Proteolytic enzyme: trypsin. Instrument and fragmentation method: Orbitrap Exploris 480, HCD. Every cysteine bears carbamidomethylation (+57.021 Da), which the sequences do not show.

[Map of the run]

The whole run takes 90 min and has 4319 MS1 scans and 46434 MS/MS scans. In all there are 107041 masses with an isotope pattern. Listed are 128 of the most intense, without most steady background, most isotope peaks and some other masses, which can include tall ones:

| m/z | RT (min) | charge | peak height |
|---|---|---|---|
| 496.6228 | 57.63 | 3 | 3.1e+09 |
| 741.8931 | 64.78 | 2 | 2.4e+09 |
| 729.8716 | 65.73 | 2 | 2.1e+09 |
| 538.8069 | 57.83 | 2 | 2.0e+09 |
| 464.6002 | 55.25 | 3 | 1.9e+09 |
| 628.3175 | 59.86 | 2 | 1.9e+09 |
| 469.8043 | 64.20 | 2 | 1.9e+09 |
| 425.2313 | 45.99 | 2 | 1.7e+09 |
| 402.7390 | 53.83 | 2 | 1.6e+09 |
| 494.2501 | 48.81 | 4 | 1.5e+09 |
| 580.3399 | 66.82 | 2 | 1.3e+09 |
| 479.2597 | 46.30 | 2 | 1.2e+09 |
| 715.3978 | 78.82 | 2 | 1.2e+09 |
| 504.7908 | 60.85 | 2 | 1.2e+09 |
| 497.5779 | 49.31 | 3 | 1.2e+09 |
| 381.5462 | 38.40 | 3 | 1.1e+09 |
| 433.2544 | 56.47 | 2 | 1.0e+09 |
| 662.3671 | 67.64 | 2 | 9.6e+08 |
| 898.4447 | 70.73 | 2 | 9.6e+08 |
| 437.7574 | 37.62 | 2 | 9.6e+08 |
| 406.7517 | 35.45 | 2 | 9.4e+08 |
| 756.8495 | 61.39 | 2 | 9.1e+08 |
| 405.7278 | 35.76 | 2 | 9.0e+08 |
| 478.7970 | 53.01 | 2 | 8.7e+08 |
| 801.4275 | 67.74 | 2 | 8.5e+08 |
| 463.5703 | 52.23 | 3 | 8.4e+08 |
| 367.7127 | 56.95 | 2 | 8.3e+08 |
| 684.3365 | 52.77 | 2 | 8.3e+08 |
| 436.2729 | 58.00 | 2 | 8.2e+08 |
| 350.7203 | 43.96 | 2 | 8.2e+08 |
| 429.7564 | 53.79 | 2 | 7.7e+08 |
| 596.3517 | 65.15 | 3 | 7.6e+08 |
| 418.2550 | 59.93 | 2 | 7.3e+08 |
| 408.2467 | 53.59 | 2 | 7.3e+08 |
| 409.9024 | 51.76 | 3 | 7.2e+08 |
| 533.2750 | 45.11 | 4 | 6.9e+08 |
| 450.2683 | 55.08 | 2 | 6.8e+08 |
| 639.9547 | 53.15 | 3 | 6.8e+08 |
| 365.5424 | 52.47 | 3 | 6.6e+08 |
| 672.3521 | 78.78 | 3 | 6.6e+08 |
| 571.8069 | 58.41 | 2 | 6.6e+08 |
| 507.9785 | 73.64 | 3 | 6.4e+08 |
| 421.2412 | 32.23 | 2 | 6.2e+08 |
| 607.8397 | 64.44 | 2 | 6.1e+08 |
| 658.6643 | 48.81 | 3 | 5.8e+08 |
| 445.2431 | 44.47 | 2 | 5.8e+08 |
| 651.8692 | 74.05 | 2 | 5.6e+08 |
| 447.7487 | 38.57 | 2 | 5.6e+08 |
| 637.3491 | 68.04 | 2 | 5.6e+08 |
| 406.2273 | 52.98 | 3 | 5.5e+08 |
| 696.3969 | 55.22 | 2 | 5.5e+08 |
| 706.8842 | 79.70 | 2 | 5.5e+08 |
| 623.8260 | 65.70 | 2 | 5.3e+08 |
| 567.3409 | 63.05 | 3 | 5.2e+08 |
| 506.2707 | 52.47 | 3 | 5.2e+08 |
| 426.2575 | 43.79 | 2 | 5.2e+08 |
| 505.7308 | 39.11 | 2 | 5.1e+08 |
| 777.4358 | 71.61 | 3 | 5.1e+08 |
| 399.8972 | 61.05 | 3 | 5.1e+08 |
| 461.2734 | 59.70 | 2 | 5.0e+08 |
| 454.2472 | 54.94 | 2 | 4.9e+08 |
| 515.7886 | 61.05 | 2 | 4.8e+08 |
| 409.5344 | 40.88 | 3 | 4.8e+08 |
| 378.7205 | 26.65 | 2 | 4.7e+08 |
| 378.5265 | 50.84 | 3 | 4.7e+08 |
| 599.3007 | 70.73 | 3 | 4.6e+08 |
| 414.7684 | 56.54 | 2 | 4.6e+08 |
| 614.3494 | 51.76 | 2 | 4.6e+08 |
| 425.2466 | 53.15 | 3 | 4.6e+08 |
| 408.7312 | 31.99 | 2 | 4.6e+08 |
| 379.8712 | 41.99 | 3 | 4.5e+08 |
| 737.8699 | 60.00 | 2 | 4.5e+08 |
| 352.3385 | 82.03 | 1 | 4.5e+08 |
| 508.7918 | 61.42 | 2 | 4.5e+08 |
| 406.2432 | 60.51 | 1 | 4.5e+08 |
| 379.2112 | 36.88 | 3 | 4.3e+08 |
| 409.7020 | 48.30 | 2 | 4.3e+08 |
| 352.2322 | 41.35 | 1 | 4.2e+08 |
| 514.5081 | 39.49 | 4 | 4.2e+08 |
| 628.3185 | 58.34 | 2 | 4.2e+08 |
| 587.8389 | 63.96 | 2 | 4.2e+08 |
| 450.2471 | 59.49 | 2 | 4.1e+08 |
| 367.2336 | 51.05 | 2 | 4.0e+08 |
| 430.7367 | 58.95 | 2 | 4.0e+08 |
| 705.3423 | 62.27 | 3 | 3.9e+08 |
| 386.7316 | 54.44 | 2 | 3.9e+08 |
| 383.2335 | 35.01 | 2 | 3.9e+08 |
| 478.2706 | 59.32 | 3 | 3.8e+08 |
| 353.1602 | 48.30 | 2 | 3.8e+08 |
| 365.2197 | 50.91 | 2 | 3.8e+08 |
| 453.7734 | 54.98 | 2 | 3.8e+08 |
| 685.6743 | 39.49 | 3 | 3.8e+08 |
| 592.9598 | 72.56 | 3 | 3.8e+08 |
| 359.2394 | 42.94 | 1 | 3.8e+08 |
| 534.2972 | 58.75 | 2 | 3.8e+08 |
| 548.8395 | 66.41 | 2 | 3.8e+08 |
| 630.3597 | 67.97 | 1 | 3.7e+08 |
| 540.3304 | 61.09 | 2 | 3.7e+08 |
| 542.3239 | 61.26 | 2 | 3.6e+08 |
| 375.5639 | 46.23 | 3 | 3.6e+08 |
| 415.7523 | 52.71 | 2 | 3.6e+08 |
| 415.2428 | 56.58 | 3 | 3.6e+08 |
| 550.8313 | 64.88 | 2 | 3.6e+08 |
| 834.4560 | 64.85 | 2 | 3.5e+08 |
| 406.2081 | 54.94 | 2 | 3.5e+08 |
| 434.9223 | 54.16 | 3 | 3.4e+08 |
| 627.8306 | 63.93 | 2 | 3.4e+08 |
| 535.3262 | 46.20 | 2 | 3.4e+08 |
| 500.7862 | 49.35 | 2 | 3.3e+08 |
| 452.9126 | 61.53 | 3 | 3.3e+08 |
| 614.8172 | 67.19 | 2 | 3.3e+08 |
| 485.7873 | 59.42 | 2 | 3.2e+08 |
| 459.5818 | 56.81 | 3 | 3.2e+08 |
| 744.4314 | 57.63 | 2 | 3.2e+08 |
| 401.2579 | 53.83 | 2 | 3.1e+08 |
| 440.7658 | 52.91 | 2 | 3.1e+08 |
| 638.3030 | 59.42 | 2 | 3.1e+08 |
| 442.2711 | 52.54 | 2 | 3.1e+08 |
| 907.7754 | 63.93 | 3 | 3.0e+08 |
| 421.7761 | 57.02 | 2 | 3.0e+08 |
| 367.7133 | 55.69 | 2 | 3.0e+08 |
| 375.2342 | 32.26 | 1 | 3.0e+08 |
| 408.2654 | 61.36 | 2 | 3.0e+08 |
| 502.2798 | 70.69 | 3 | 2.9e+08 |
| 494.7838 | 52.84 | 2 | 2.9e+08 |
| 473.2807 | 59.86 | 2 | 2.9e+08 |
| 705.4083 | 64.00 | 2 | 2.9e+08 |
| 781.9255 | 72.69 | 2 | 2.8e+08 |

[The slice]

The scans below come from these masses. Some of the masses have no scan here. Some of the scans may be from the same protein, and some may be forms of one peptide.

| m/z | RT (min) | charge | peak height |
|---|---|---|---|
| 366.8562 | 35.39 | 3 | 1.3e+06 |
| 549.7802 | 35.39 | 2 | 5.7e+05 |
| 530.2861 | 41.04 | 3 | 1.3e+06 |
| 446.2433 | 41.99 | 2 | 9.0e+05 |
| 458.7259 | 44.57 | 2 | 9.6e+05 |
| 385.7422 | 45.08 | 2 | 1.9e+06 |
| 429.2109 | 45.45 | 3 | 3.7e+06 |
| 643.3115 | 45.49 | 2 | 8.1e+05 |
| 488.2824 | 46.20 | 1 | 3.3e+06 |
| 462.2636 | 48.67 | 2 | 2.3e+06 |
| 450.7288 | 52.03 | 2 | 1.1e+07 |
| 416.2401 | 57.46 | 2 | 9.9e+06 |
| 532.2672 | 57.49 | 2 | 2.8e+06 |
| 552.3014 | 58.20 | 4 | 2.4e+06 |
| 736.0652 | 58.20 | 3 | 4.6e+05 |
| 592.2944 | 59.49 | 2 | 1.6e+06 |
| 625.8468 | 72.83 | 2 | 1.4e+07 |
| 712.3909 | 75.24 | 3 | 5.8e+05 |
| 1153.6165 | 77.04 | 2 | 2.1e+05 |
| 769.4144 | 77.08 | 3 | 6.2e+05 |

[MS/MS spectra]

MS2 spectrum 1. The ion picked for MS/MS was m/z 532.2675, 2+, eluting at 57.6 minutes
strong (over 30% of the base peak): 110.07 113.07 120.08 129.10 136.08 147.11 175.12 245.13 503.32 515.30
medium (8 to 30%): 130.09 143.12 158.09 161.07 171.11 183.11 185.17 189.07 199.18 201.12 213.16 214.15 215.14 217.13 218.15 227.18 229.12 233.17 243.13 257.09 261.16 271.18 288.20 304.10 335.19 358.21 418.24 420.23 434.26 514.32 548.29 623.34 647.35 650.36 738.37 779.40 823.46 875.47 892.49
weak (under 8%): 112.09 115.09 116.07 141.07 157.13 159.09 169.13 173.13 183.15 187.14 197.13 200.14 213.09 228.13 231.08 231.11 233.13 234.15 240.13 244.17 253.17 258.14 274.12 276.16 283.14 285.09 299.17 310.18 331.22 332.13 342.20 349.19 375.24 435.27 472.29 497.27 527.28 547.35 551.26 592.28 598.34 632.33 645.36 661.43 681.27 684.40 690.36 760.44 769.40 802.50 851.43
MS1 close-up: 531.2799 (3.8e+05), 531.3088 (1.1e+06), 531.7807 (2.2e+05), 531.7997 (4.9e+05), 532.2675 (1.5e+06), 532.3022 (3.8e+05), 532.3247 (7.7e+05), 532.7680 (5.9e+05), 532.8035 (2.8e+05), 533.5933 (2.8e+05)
Fragment matches: 147.11 y(1) +K; 218.15 y(2) +A; 349.19 y(3) +M; 420.23 y(4) +A; 548.29 y(5) +Q; 647.35 y(6) +V; 760.44 y(7) +L; 875.47 y(8) +D; 189.07 b(2) +GM; 304.10 b(3) +D; 129.10 y(1)-H2O; 130.09 y(1)-NH3; 200.14 y(2)-H2O; 201.12 y(2)-NH3; 161.07 a(2)
Sequence: GMDLVQAMAK
Probability correct: 99%

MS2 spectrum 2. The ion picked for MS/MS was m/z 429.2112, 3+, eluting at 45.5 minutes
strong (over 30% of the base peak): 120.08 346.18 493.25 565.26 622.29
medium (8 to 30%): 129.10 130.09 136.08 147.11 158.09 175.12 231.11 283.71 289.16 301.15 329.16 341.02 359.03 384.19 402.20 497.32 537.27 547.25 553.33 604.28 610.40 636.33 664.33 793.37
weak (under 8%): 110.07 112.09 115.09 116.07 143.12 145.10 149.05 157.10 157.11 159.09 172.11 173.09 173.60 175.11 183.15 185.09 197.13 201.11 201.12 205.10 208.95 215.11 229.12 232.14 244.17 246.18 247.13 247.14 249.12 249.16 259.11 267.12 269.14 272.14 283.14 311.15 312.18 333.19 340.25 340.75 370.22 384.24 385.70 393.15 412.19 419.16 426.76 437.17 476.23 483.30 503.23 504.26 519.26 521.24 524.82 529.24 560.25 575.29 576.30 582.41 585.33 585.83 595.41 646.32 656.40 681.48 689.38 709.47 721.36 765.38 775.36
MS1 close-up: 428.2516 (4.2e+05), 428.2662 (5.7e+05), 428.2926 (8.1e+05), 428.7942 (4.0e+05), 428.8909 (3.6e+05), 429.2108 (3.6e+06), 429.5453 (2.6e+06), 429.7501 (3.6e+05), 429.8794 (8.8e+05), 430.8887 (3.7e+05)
Fragment matches: 175.12 y(1) +R; 232.14 y(2) +G; 289.16 y(3) +G; 346.18 y(4) +G; 173.60 y(4)++; 493.25 y(5) +F; 247.13 y(5)++; 622.29 y(6) +E; 721.36 y(7) +V; 301.15 b(3) +KGD; 402.20 b(4) +T; 565.26 b(5) +Y; 664.33 b(6) +V; 793.37 b(7) +E; 157.11 y(1)-H2O; 158.09 y(1)-NH3; 215.11 y(2)-NH3; 272.14 y(3)-NH3; 329.16 y(4)-NH3; 476.23 y(5)-NH3; 604.28 y(6)-H2O; 283.14 b(3)-H2O; 384.19 b(4)-H2O; 547.25 b(5)-H2O; 646.32 b(6)-H2O; 775.36 b(7)-H2O; 537.27 a(5); 636.33 a(6); 765.38 a(7); 201.12 VE-CO internal; 205.10 FG internal; 229.12 VE internal; 437.17 GDTY internal; 112.09 immonium R-NH3; 120.08 immonium F; 136.08 immonium Y
Sequence: KGDTYVEFGGGR
Probability correct: 99%

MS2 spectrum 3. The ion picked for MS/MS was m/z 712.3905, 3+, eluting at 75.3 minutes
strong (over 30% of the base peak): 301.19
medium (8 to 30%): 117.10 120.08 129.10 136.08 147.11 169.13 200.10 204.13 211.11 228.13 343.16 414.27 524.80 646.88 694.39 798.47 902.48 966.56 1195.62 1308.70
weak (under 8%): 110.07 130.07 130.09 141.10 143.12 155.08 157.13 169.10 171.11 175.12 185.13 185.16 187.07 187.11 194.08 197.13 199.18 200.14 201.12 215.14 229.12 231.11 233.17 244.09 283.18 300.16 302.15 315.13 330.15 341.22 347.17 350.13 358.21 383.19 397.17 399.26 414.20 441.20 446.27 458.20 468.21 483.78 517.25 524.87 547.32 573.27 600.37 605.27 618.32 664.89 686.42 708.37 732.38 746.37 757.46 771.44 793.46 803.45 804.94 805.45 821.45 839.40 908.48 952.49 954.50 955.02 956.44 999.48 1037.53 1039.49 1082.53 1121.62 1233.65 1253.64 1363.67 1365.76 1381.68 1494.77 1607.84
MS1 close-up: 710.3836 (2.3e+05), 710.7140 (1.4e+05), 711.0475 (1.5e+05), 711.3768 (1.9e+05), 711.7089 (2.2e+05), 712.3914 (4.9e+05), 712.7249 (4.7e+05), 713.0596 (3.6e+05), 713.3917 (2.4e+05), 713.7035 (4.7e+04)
Fragment matches: 147.11 y(1) +K; 204.13 y(2) +G; 301.19 y(3) +P; 414.27 y(4) +I; 1121.62 y(10); 1365.76 y(12) +LM; 804.94 y(15)++ +GSV; 228.13 b(2) +VQ; 343.16 b(3) +D; 414.20 b(4) +A; 129.10 y(1)-H2O; 130.09 y(1)-NH3; 187.11 y(2)-NH3; 283.18 y(3)-H2O; 966.56 y(9)-H2O; 483.78 y(9)-H2O++; 211.11 b(2)-NH3; 397.17 b(4)-NH3; 200.14 a(2); 300.16 DAI internal; 315.13 QDA internal; 110.07 immonium H; 805.45 y(15)++ isotope
Sequence: VQDAIGSVLMHDLTQIIPGK
Probability correct: 99%

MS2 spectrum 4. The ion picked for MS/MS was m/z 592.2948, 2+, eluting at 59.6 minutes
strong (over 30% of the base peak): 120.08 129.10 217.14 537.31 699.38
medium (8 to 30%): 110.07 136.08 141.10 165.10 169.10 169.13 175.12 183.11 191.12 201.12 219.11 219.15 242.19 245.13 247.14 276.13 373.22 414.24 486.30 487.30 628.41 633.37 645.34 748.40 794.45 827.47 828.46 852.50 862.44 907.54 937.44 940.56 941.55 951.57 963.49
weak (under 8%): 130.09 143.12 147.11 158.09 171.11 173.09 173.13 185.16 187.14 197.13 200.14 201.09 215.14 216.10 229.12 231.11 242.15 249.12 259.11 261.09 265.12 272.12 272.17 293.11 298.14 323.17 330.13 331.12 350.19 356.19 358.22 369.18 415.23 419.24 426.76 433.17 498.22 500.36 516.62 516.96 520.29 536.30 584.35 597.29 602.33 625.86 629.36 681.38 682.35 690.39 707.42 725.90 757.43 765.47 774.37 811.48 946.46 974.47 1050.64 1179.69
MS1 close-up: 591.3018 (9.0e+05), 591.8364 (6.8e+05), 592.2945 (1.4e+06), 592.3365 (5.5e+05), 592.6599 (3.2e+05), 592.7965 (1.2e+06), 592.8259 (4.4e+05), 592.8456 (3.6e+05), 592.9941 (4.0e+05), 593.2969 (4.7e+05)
Fragment matches: 175.12 y(1) +R; 419.24 y(3) +ML; 645.34 y(5) +PE; 323.17 y(5)++; 937.44 y(7) +YE; 247.14 b(2) +FV; 158.09 y(1)-NH3; 219.15 a(2); 120.08 immonium F; 136.08 immonium Y
Sequence: FVYEPEMLR
Probability correct: 98%
Looks chimeric with: AFTNDFLPTR (2+), giving 219.11 b(2); 373.22 y(3); 486.30 y(4); 633.37 y(5); 748.40 y(6); 862.44 y(7); 963.49 y(8)

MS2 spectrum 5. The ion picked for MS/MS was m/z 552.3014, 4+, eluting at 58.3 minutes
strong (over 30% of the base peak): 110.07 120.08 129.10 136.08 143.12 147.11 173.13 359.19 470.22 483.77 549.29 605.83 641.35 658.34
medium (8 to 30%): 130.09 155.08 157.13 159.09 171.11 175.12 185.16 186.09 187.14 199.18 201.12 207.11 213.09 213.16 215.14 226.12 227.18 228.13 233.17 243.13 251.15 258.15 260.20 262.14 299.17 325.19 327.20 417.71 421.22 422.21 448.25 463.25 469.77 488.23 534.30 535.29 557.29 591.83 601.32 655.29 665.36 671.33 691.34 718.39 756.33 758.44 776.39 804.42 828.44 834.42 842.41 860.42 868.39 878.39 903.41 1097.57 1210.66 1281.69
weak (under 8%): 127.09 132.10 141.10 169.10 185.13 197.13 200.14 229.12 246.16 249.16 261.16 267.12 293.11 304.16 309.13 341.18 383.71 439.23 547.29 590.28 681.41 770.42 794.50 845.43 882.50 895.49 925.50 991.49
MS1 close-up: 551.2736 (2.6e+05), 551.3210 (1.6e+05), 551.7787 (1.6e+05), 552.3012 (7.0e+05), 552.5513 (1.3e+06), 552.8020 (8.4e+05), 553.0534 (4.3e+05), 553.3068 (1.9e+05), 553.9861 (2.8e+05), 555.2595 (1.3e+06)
Fragment matches: 147.11 y(1) +K; 262.14 y(2) +D; 359.19 y(3) +P; 488.23 y(4) +E; 601.32 y(5) +L; 658.34 y(6) +G; 828.44 y(8) +GL; 925.50 y(9) +P; 463.25 y(9)++; 201.12 b(2) +SI; 258.15 b(3) +G; 758.44 b(7); 895.49 b(8) +H; 448.25 b(8)++; 483.77 b(9)++ +A; 1097.57 b(10) +M; 549.29 b(10)++; 1210.66 b(11) +I; 605.83 b(11)++; 1281.69 b(12) +A; 641.35 b(12)++; 718.39 b(14)++ +PG; 129.10 y(1)-H2O; 130.09 y(1)-NH3; 341.18 y(3)-H2O; 470.22 y(4)-H2O; 173.13 a(2); 127.09 PG-CO internal; 141.10 AP-CO internal; 143.12 IG-CO internal; 155.08 PG internal; 157.13 IA-CO internal; 169.10 AP internal; 171.11 IG internal; 185.13 IA internal; 213.09 PD internal; 215.14 LE-CO internal; 226.12 APG internal; 228.13 GLG internal; 243.13 LE internal; 251.15 IH internal; 325.19 PGLG internal; 110.07 immonium H
Sequence: SIGIHLHHAMIAPGLGLEPDK
Probability correct: 99%

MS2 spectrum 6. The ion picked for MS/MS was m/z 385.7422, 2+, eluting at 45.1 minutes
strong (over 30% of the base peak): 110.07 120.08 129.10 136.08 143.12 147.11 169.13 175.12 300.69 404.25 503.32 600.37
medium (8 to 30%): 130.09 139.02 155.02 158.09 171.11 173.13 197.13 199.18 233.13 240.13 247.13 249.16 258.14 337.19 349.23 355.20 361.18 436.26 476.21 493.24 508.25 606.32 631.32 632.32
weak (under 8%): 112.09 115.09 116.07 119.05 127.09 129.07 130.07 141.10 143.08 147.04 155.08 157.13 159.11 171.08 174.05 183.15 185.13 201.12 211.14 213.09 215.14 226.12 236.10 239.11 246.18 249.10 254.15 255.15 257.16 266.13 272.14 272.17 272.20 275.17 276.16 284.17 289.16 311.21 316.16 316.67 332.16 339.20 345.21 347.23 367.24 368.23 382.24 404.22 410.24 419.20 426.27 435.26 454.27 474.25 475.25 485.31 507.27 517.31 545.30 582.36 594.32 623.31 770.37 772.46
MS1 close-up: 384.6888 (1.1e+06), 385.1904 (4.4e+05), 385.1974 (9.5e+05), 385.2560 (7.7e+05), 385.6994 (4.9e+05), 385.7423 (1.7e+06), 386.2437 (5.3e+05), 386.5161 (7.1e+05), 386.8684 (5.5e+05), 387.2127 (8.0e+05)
Fragment matches: 147.11 y(1) +K; 246.18 y(2) +V; 347.23 y(3) +T; 404.25 y(4) +G; 503.32 y(5) +V; 600.37 y(6) +P; 300.69 y(6)++; 171.11 b(2) +GI; 129.10 y(1)-H2O; 130.09 y(1)-NH3; 485.31 y(5)-H2O; 582.36 y(6)-H2O; 143.12 a(2); 240.13 VGT-H2O internal; 254.15 PVG internal; 258.14 VGT internal; 355.20 PVGT internal; 454.27 PVGTV internal
Sequence: GIPVGTVK
Probability correct: 99%

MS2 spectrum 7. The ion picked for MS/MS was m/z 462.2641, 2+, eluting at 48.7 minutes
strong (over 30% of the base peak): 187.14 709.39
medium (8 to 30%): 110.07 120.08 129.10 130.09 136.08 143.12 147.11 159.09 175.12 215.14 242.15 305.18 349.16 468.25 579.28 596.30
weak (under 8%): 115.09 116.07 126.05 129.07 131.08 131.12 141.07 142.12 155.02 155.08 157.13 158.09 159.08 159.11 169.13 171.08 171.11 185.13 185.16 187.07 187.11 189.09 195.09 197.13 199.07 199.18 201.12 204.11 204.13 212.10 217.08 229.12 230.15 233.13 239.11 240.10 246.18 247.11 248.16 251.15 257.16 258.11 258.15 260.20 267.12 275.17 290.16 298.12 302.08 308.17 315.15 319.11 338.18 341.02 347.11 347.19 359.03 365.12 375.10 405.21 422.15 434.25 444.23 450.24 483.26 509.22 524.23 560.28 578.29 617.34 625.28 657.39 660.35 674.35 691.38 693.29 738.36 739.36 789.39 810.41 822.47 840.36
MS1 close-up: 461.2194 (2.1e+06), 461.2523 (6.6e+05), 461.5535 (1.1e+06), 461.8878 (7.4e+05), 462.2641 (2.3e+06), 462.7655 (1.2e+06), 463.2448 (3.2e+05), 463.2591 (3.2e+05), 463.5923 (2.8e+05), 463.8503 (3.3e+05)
Fragment matches: 147.11 y(1) +K; 248.16 y(2) +T; 305.18 y(3) +G; 468.25 y(4) +Y; 596.30 y(5) +Q; 709.39 y(6) +L; 822.47 y(7) +L; 215.14 b(2) +TL; 129.10 y(1)-H2O; 130.09 y(1)-NH3; 230.15 y(2)-H2O; 450.24 y(4)-H2O; 578.29 y(5)-H2O; 579.28 y(5)-NH3; 691.38 y(6)-H2O; 197.13 b(2)-H2O; 187.14 a(2); 131.08 GT-CO internal; 141.07 GT-H2O internal; 159.08 GT internal; 242.15 LQ internal; 405.21 LQY internal; 136.08 immonium Y
Sequence: TLLQYGTK
Probability correct: 99%

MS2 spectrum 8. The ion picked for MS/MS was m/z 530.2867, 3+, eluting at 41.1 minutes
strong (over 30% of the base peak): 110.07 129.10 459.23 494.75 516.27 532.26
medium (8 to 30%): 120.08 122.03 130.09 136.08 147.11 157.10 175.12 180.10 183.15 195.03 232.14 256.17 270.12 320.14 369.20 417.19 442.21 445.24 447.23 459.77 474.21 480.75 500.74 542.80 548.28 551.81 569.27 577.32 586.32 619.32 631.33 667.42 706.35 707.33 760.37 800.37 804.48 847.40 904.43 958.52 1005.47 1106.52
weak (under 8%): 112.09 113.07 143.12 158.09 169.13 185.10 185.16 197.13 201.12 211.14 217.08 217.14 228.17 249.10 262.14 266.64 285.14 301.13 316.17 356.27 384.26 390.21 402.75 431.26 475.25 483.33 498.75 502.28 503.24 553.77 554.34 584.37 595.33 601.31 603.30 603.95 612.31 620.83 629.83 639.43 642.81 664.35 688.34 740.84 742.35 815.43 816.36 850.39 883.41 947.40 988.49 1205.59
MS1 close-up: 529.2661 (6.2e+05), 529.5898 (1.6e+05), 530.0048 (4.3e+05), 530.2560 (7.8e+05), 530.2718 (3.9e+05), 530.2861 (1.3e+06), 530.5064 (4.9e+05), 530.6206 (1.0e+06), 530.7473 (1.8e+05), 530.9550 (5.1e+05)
Fragment matches: 175.12 y(1) +R; 232.14 y(2) +G; 369.20 y(3) +H; 185.10 y(3)++; 532.26 y(4) +Y; 266.64 y(4)++; 631.33 y(5) +V; 316.17 y(5)++; 760.37 y(6) +E; 847.40 y(7) +S; 904.43 y(8) +G; 1005.47 y(9) +T; 503.24 y(9)++; 1106.52 y(10) +T; 553.77 y(10)++; 1205.59 y(11) +V; 603.30 y(11)++; 228.17 b(2) +KV; 384.26 b(4) +GV; 483.33 b(5) +V; 584.37 b(6) +T; 958.52 b(10); 158.09 y(1)-NH3; 211.14 b(2)-NH3; 356.27 a(4); 256.17 VGV internal; 110.07 immonium H; 112.09 immonium R-NH3; 136.08 immonium Y
Sequence: KVGVVTTGSEVYHGR
Probability correct: 99%

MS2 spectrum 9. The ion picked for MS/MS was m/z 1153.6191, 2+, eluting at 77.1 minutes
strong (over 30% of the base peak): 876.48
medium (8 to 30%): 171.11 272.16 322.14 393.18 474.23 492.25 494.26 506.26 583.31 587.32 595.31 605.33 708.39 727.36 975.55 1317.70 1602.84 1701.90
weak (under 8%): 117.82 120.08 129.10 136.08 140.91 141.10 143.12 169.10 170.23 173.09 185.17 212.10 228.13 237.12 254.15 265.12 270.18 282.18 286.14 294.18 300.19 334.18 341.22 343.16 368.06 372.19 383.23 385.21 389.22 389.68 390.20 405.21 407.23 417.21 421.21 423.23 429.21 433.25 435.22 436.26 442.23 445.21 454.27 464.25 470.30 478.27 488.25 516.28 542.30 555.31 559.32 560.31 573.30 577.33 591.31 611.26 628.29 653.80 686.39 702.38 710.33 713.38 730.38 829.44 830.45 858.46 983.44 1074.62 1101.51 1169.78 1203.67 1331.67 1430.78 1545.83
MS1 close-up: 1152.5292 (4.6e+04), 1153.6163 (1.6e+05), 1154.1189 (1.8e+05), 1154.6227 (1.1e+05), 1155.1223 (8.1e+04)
Fragment matches: 294.18 y(2) +FK; 423.23 y(3) +E; 494.26 y(4) +A; 595.31 y(5) +T; 708.39 y(6) +L; 876.48 y(8) +PA; 975.55 y(9) +V; 1074.62 y(10) +V; 1203.67 y(11) +E; 1317.70 y(12) +N; 1430.78 y(13) +L; 1545.83 y(14) +D; 1602.84 y(15) +G; 1701.90 y(16) +V; 171.11 b(2) +VA; 272.16 b(3) +T; 435.22 b(4) +Y; 492.25 b(5) +G; 605.33 b(6) +I; 1331.67 b(13); 129.10 y(1)-H2O; 405.21 y(3)-H2O; 254.15 b(3)-H2O; 417.21 b(4)-H2O; 474.23 b(5)-H2O; 587.32 b(6)-H2O; 686.39 b(7)-H2O; 143.12 a(2); 407.23 a(4); 464.25 a(5); 577.33 a(6); 141.10 PA-CO internal; 169.10 PA internal; 173.09 AT internal; 228.13 LN internal; 237.12 TY-CO internal; 265.12 TY internal; 270.18 GIV internal; 282.18 PAL internal; 286.14 GDL internal; 322.14 TYG internal; 334.18 YGI internal; 343.16 DLN internal; 383.23 PALT internal; 385.21 IVGD internal; 393.18 ATYG internal; 433.25 YGIV internal; 442.23 NEVV internal; 454.27 PALTA internal; 583.31 PALTAE internal; 120.08 immonium F; 136.08 immonium Y
Sequence: VATYGIVGDLNEVVPALTAEFK
Probability correct: 99%

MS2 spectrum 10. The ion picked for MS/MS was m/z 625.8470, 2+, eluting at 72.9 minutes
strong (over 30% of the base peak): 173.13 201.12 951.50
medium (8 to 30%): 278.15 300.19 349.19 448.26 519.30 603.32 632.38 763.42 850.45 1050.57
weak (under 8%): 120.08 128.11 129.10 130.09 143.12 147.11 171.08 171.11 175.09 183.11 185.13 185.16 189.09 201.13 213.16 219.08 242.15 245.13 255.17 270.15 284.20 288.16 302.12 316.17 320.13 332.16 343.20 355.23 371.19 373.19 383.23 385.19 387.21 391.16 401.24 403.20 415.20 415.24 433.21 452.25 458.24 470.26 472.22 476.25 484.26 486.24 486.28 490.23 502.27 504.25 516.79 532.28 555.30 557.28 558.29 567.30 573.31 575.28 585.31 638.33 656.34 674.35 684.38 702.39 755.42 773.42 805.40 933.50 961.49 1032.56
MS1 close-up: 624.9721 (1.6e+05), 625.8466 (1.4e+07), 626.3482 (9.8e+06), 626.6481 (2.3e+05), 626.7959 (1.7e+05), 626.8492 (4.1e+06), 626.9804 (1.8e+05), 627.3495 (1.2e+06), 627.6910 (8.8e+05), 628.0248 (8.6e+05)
Fragment matches: 147.11 y(1) +K; 278.15 y(2) +M; 349.19 y(3) +A; 448.26 y(4) +V; 519.30 y(5) +A; 632.38 y(6) +L; 763.42 y(7) +M; 850.45 y(8) +S; 951.50 y(9) +T; 476.25 y(9)++; 1050.57 y(10) +V; 201.12 b(2) +SL; 300.19 b(3) +V; 401.24 b(4) +T; 129.10 y(1)-H2O; 130.09 y(1)-NH3; 332.16 y(3)-NH3; 502.27 y(5)-NH3; 933.50 y(9)-H2O; 1032.56 y(10)-H2O; 516.79 y(10)-H2O++; 183.11 b(2)-H2O; 383.23 b(4)-H2O; 470.26 b(5)-H2O; 173.13 a(2); 143.12 AV-CO internal; 171.08 TS-H2O internal; 171.11 AV internal; 185.13 LA internal; 185.16 LV-CO internal; 189.09 TS internal; 213.16 LV internal; 219.08 SM internal; 242.15 AVA internal; 245.13 ML internal; 270.15 VTS-H2O internal; 284.20 LAV internal; 288.16 VTS internal; 302.12 TSM-H2O internal; 316.17 MLA internal; 320.13 TSM internal; 355.23 LAVA internal; 373.19 AVAM internal; 403.20 SMLA internal; 415.24 MLAV internal; 433.21 TSML internal
Sequence: SLVTSMLAVAMK
Probability correct: 99%

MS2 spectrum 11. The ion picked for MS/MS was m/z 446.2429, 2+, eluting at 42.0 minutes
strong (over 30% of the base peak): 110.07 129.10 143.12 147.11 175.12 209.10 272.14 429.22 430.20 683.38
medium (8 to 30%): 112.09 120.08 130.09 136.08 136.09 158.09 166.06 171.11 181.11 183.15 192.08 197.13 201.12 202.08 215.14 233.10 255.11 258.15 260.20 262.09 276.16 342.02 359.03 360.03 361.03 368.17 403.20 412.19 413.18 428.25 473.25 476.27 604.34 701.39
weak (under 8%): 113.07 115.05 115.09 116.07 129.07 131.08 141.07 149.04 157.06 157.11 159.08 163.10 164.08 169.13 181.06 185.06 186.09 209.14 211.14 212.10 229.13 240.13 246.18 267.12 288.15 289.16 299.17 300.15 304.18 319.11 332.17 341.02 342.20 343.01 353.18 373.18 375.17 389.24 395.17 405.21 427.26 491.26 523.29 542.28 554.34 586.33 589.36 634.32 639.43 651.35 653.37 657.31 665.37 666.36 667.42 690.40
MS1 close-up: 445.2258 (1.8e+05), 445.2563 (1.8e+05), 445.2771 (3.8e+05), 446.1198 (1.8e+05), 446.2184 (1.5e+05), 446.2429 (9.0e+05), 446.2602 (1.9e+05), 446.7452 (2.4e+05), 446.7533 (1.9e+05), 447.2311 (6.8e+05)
Fragment matches: 147.11 y(1) +K; 260.20 y(2) +L; 389.24 y(3) +E; 476.27 y(4) +S; 589.36 y(5) +I; 690.40 y(6) +T; 202.08 b(2) +SN; 129.10 y(1)-H2O; 130.09 y(1)-NH3; 185.06 b(2)-NH3
Sequence: SNTISELK
Probability correct: 90%

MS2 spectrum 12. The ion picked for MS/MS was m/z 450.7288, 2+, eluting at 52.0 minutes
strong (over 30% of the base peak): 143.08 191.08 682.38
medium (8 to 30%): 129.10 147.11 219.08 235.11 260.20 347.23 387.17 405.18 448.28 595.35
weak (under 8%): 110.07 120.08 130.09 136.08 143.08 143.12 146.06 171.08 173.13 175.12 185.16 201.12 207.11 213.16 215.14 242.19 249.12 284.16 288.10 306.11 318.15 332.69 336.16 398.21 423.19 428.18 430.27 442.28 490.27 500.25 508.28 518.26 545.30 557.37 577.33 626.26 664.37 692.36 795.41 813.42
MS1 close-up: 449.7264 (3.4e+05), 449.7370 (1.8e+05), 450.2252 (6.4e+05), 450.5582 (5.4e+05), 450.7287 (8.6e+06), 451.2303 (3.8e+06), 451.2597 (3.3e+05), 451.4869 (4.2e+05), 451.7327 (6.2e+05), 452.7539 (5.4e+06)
Fragment matches: 147.11 y(1) +K; 260.20 y(2) +I; 347.23 y(3) +S; 448.28 y(4) +T; 595.35 y(5) +F; 682.38 y(6) +S; 813.42 y(7) +M; 219.08 b(2) +SM; 306.11 b(3) +S; 129.10 y(1)-H2O; 130.09 y(1)-NH3; 242.19 y(2)-H2O; 430.27 y(4)-H2O; 577.33 y(5)-H2O; 664.37 y(6)-H2O; 332.69 y(6)-H2O++; 795.41 y(7)-H2O; 398.21 y(7)-H2O++; 288.10 b(3)-H2O; 191.08 a(2); 173.13 SI-CO internal; 201.12 SI internal; 207.11 SF-CO internal; 235.11 SF internal; 249.12 FT internal; 318.15 SFT-H2O internal; 336.16 SFT internal; 423.19 SFTS internal; 120.08 immonium F
Sequence: SMSFTSIK
Probability correct: 99%

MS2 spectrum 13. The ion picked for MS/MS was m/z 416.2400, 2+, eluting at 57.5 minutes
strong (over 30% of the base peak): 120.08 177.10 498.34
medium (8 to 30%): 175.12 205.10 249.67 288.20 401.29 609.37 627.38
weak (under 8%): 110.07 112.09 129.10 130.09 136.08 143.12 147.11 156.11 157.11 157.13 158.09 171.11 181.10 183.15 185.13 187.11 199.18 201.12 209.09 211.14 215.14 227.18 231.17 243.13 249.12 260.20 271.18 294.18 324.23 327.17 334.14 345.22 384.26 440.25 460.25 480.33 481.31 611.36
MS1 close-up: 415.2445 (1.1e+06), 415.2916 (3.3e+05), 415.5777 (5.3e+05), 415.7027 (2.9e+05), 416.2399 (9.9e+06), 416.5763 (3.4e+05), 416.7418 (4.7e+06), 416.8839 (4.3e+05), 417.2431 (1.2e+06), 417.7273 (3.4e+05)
Fragment matches: 175.12 y(1) +R; 288.20 y(2) +L; 401.29 y(3) +L; 498.34 y(4) +P; 249.67 y(4)++; 627.38 y(5) +E; 205.10 b(2) +GF; 334.14 b(3) +E; 157.11 y(1)-H2O; 158.09 y(1)-NH3; 271.18 y(2)-NH3; 384.26 y(3)-NH3; 480.33 y(4)-H2O; 481.31 y(4)-NH3; 609.37 y(5)-H2O; 177.10 a(2); 183.15 PL-CO internal; 199.18 LL-CO internal; 211.14 PL internal; 227.18 LL internal; 324.23 PLL internal; 112.09 immonium R-NH3; 120.08 immonium F
Sequence: GFEPLLR
Probability correct: 99%

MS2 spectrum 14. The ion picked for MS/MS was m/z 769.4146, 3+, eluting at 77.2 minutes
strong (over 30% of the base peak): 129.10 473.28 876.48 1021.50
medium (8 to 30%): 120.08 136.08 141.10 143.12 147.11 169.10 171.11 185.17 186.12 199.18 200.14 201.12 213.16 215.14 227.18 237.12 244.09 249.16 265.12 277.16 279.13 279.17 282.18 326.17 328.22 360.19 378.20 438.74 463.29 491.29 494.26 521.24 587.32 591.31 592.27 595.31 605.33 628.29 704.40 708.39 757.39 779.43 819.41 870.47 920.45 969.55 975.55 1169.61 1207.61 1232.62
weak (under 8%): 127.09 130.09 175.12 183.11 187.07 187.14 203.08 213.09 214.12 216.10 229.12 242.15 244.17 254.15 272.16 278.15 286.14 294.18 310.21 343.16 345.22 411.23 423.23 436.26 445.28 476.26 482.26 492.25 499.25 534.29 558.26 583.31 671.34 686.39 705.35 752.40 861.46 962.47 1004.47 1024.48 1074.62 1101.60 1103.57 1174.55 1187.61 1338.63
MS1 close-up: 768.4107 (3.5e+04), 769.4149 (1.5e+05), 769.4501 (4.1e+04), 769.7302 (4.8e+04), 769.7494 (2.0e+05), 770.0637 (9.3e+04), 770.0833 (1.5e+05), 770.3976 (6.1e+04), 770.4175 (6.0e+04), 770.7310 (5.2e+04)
The same neutral mass as scan 9, in a different charge state and at about the same time. Recurring here: scan 9's y(2), y(3), y(4), y(5), y(6), y(8), y(9) and y(10).
Fragment matches: 147.11 y(1) +K; 294.18 y(2) +F; 423.23 y(3) +E; 494.26 y(4) +A; 595.31 y(5) +T; 708.39 y(6) +L; 779.43 y(7) +A; 876.48 y(8) +P; 438.74 y(8)++; 975.55 y(9) +V; 1074.62 y(10) +V; 171.11 b(2) +VA; 272.16 b(3) +T; 492.25 b(5) +YG; 605.33 b(6) +I; 704.40 b(7) +V; 1103.57 b(11); 1232.62 b(12) +E; 129.10 y(1)-H2O; 130.09 y(1)-NH3; 277.16 y(2)-NH3; 254.15 b(3)-H2O; 587.32 b(6)-H2O; 686.39 b(7)-H2O; 143.12 a(2); 244.17 a(3); 282.18 PAL internal; 286.14 GDL internal; 343.16 DLN internal; 583.31 PALTAE internal; 120.08 immonium F; 136.08 immonium Y
Sequence: VATYGIVGDLNEVVPALTAEFK
Probability correct: 99%

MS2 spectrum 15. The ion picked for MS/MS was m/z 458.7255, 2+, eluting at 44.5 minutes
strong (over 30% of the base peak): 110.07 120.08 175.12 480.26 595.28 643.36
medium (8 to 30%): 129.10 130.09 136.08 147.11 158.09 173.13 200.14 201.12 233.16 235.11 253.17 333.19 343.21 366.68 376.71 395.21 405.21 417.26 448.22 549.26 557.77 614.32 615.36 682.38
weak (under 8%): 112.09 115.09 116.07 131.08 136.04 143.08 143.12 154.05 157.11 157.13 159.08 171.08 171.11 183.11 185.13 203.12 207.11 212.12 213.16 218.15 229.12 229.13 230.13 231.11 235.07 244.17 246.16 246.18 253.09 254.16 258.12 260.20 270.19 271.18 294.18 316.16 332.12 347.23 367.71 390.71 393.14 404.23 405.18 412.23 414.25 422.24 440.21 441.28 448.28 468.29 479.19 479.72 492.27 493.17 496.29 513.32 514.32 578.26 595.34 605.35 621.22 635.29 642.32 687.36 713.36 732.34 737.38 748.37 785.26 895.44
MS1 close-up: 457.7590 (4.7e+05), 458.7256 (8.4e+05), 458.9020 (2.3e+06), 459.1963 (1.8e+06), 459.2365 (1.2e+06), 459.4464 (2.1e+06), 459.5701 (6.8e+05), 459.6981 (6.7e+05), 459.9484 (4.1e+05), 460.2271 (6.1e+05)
Relative to scan 12, the neutral mass is about 15.99 Da heavier. Recurring here: scan 12's y(1), y(2), y(3), y(4), y(5) and y(6). Shifted by that mass: scan 12's b(2) to 235.07.
Fragment matches: 147.11 y(1) +K; 260.20 y(2) +I; 347.23 y(3) +S; 448.28 y(4) +T; 595.34 y(5) +F; 682.38 y(6) +S; 235.07 b(2) +SM(ox); 129.10 y(1)-H2O; 130.09 y(1)-NH3; 171.08 b(2)-CH4SO; 405.18 b(4)-CH4SO; 120.08 immonium F
Sequence: SM(ox)SFTSIK
Probability correct: 98%

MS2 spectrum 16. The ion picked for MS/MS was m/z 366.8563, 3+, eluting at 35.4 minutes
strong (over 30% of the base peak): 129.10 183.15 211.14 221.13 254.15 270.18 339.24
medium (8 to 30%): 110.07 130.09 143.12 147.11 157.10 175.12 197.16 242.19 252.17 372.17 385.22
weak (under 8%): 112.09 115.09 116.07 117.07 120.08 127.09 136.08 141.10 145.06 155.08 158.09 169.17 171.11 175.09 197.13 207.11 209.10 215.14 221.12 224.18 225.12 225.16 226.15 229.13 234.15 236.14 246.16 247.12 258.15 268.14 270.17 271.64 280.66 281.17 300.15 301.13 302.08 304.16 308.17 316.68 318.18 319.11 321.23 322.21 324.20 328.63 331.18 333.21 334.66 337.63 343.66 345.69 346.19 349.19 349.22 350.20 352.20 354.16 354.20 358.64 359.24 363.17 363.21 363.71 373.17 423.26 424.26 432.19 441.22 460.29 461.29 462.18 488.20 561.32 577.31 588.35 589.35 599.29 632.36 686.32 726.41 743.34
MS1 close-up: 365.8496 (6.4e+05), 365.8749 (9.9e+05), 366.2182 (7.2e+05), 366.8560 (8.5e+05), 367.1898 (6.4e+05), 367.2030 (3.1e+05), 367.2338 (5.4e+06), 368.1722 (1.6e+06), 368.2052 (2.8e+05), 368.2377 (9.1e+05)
Fragment matches: 175.12 y(1) +R; 304.16 y(2) +E; 441.22 y(3) +H; 221.12 y(3)++; 271.64 y(4)++ +T; 599.29 y(5) +G; 300.15 y(5)++; 686.32 y(6) +S; 343.66 y(6)++; 743.34 y(7) +G; 372.17 y(7)++; 158.09 y(1)-NH3; 334.66 y(6)-H2O++; 363.17 y(7)-H2O++; 225.12 b(2)-H2O; 215.14 a(2); 110.07 immonium H; 112.09 immonium R-NH3
Sequence: ELIGSGTHER
Probability correct: 90%

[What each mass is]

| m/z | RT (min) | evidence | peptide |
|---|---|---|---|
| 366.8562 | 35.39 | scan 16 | ELIGSGTHER |
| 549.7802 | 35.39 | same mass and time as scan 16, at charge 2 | ELIGSGTHER |
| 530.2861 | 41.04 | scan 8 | KVGVVTTGSEVYHGR |
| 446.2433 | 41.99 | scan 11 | SNTISELK |
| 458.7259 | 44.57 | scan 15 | SM(ox)SFTSIK |
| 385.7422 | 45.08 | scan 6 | GIPVGTVK |
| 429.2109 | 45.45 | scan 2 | KGDTYVEFGGGR |
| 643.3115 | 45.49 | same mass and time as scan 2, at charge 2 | KGDTYVEFGGGR |
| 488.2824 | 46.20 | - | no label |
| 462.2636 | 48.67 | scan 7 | TLLQYGTK |
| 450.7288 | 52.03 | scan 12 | SMSFTSIK |
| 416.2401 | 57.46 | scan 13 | GFEPLLR |
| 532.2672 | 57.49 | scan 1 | GMDLVQAMAK |
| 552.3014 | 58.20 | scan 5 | SIGIHLHHAMIAPGLGLEPDK |
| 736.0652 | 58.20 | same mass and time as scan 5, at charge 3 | SIGIHLHHAMIAPGLGLEPDK |
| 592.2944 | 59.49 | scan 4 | FVYEPEMLR |
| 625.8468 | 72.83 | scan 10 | SLVTSMLAVAMK |
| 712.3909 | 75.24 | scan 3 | VQDAIGSVLMHDLTQIIPGK |
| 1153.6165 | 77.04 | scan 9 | VATYGIVGDLNEVVPALTAEFK |
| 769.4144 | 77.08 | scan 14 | VATYGIVGDLNEVVPALTAEFK |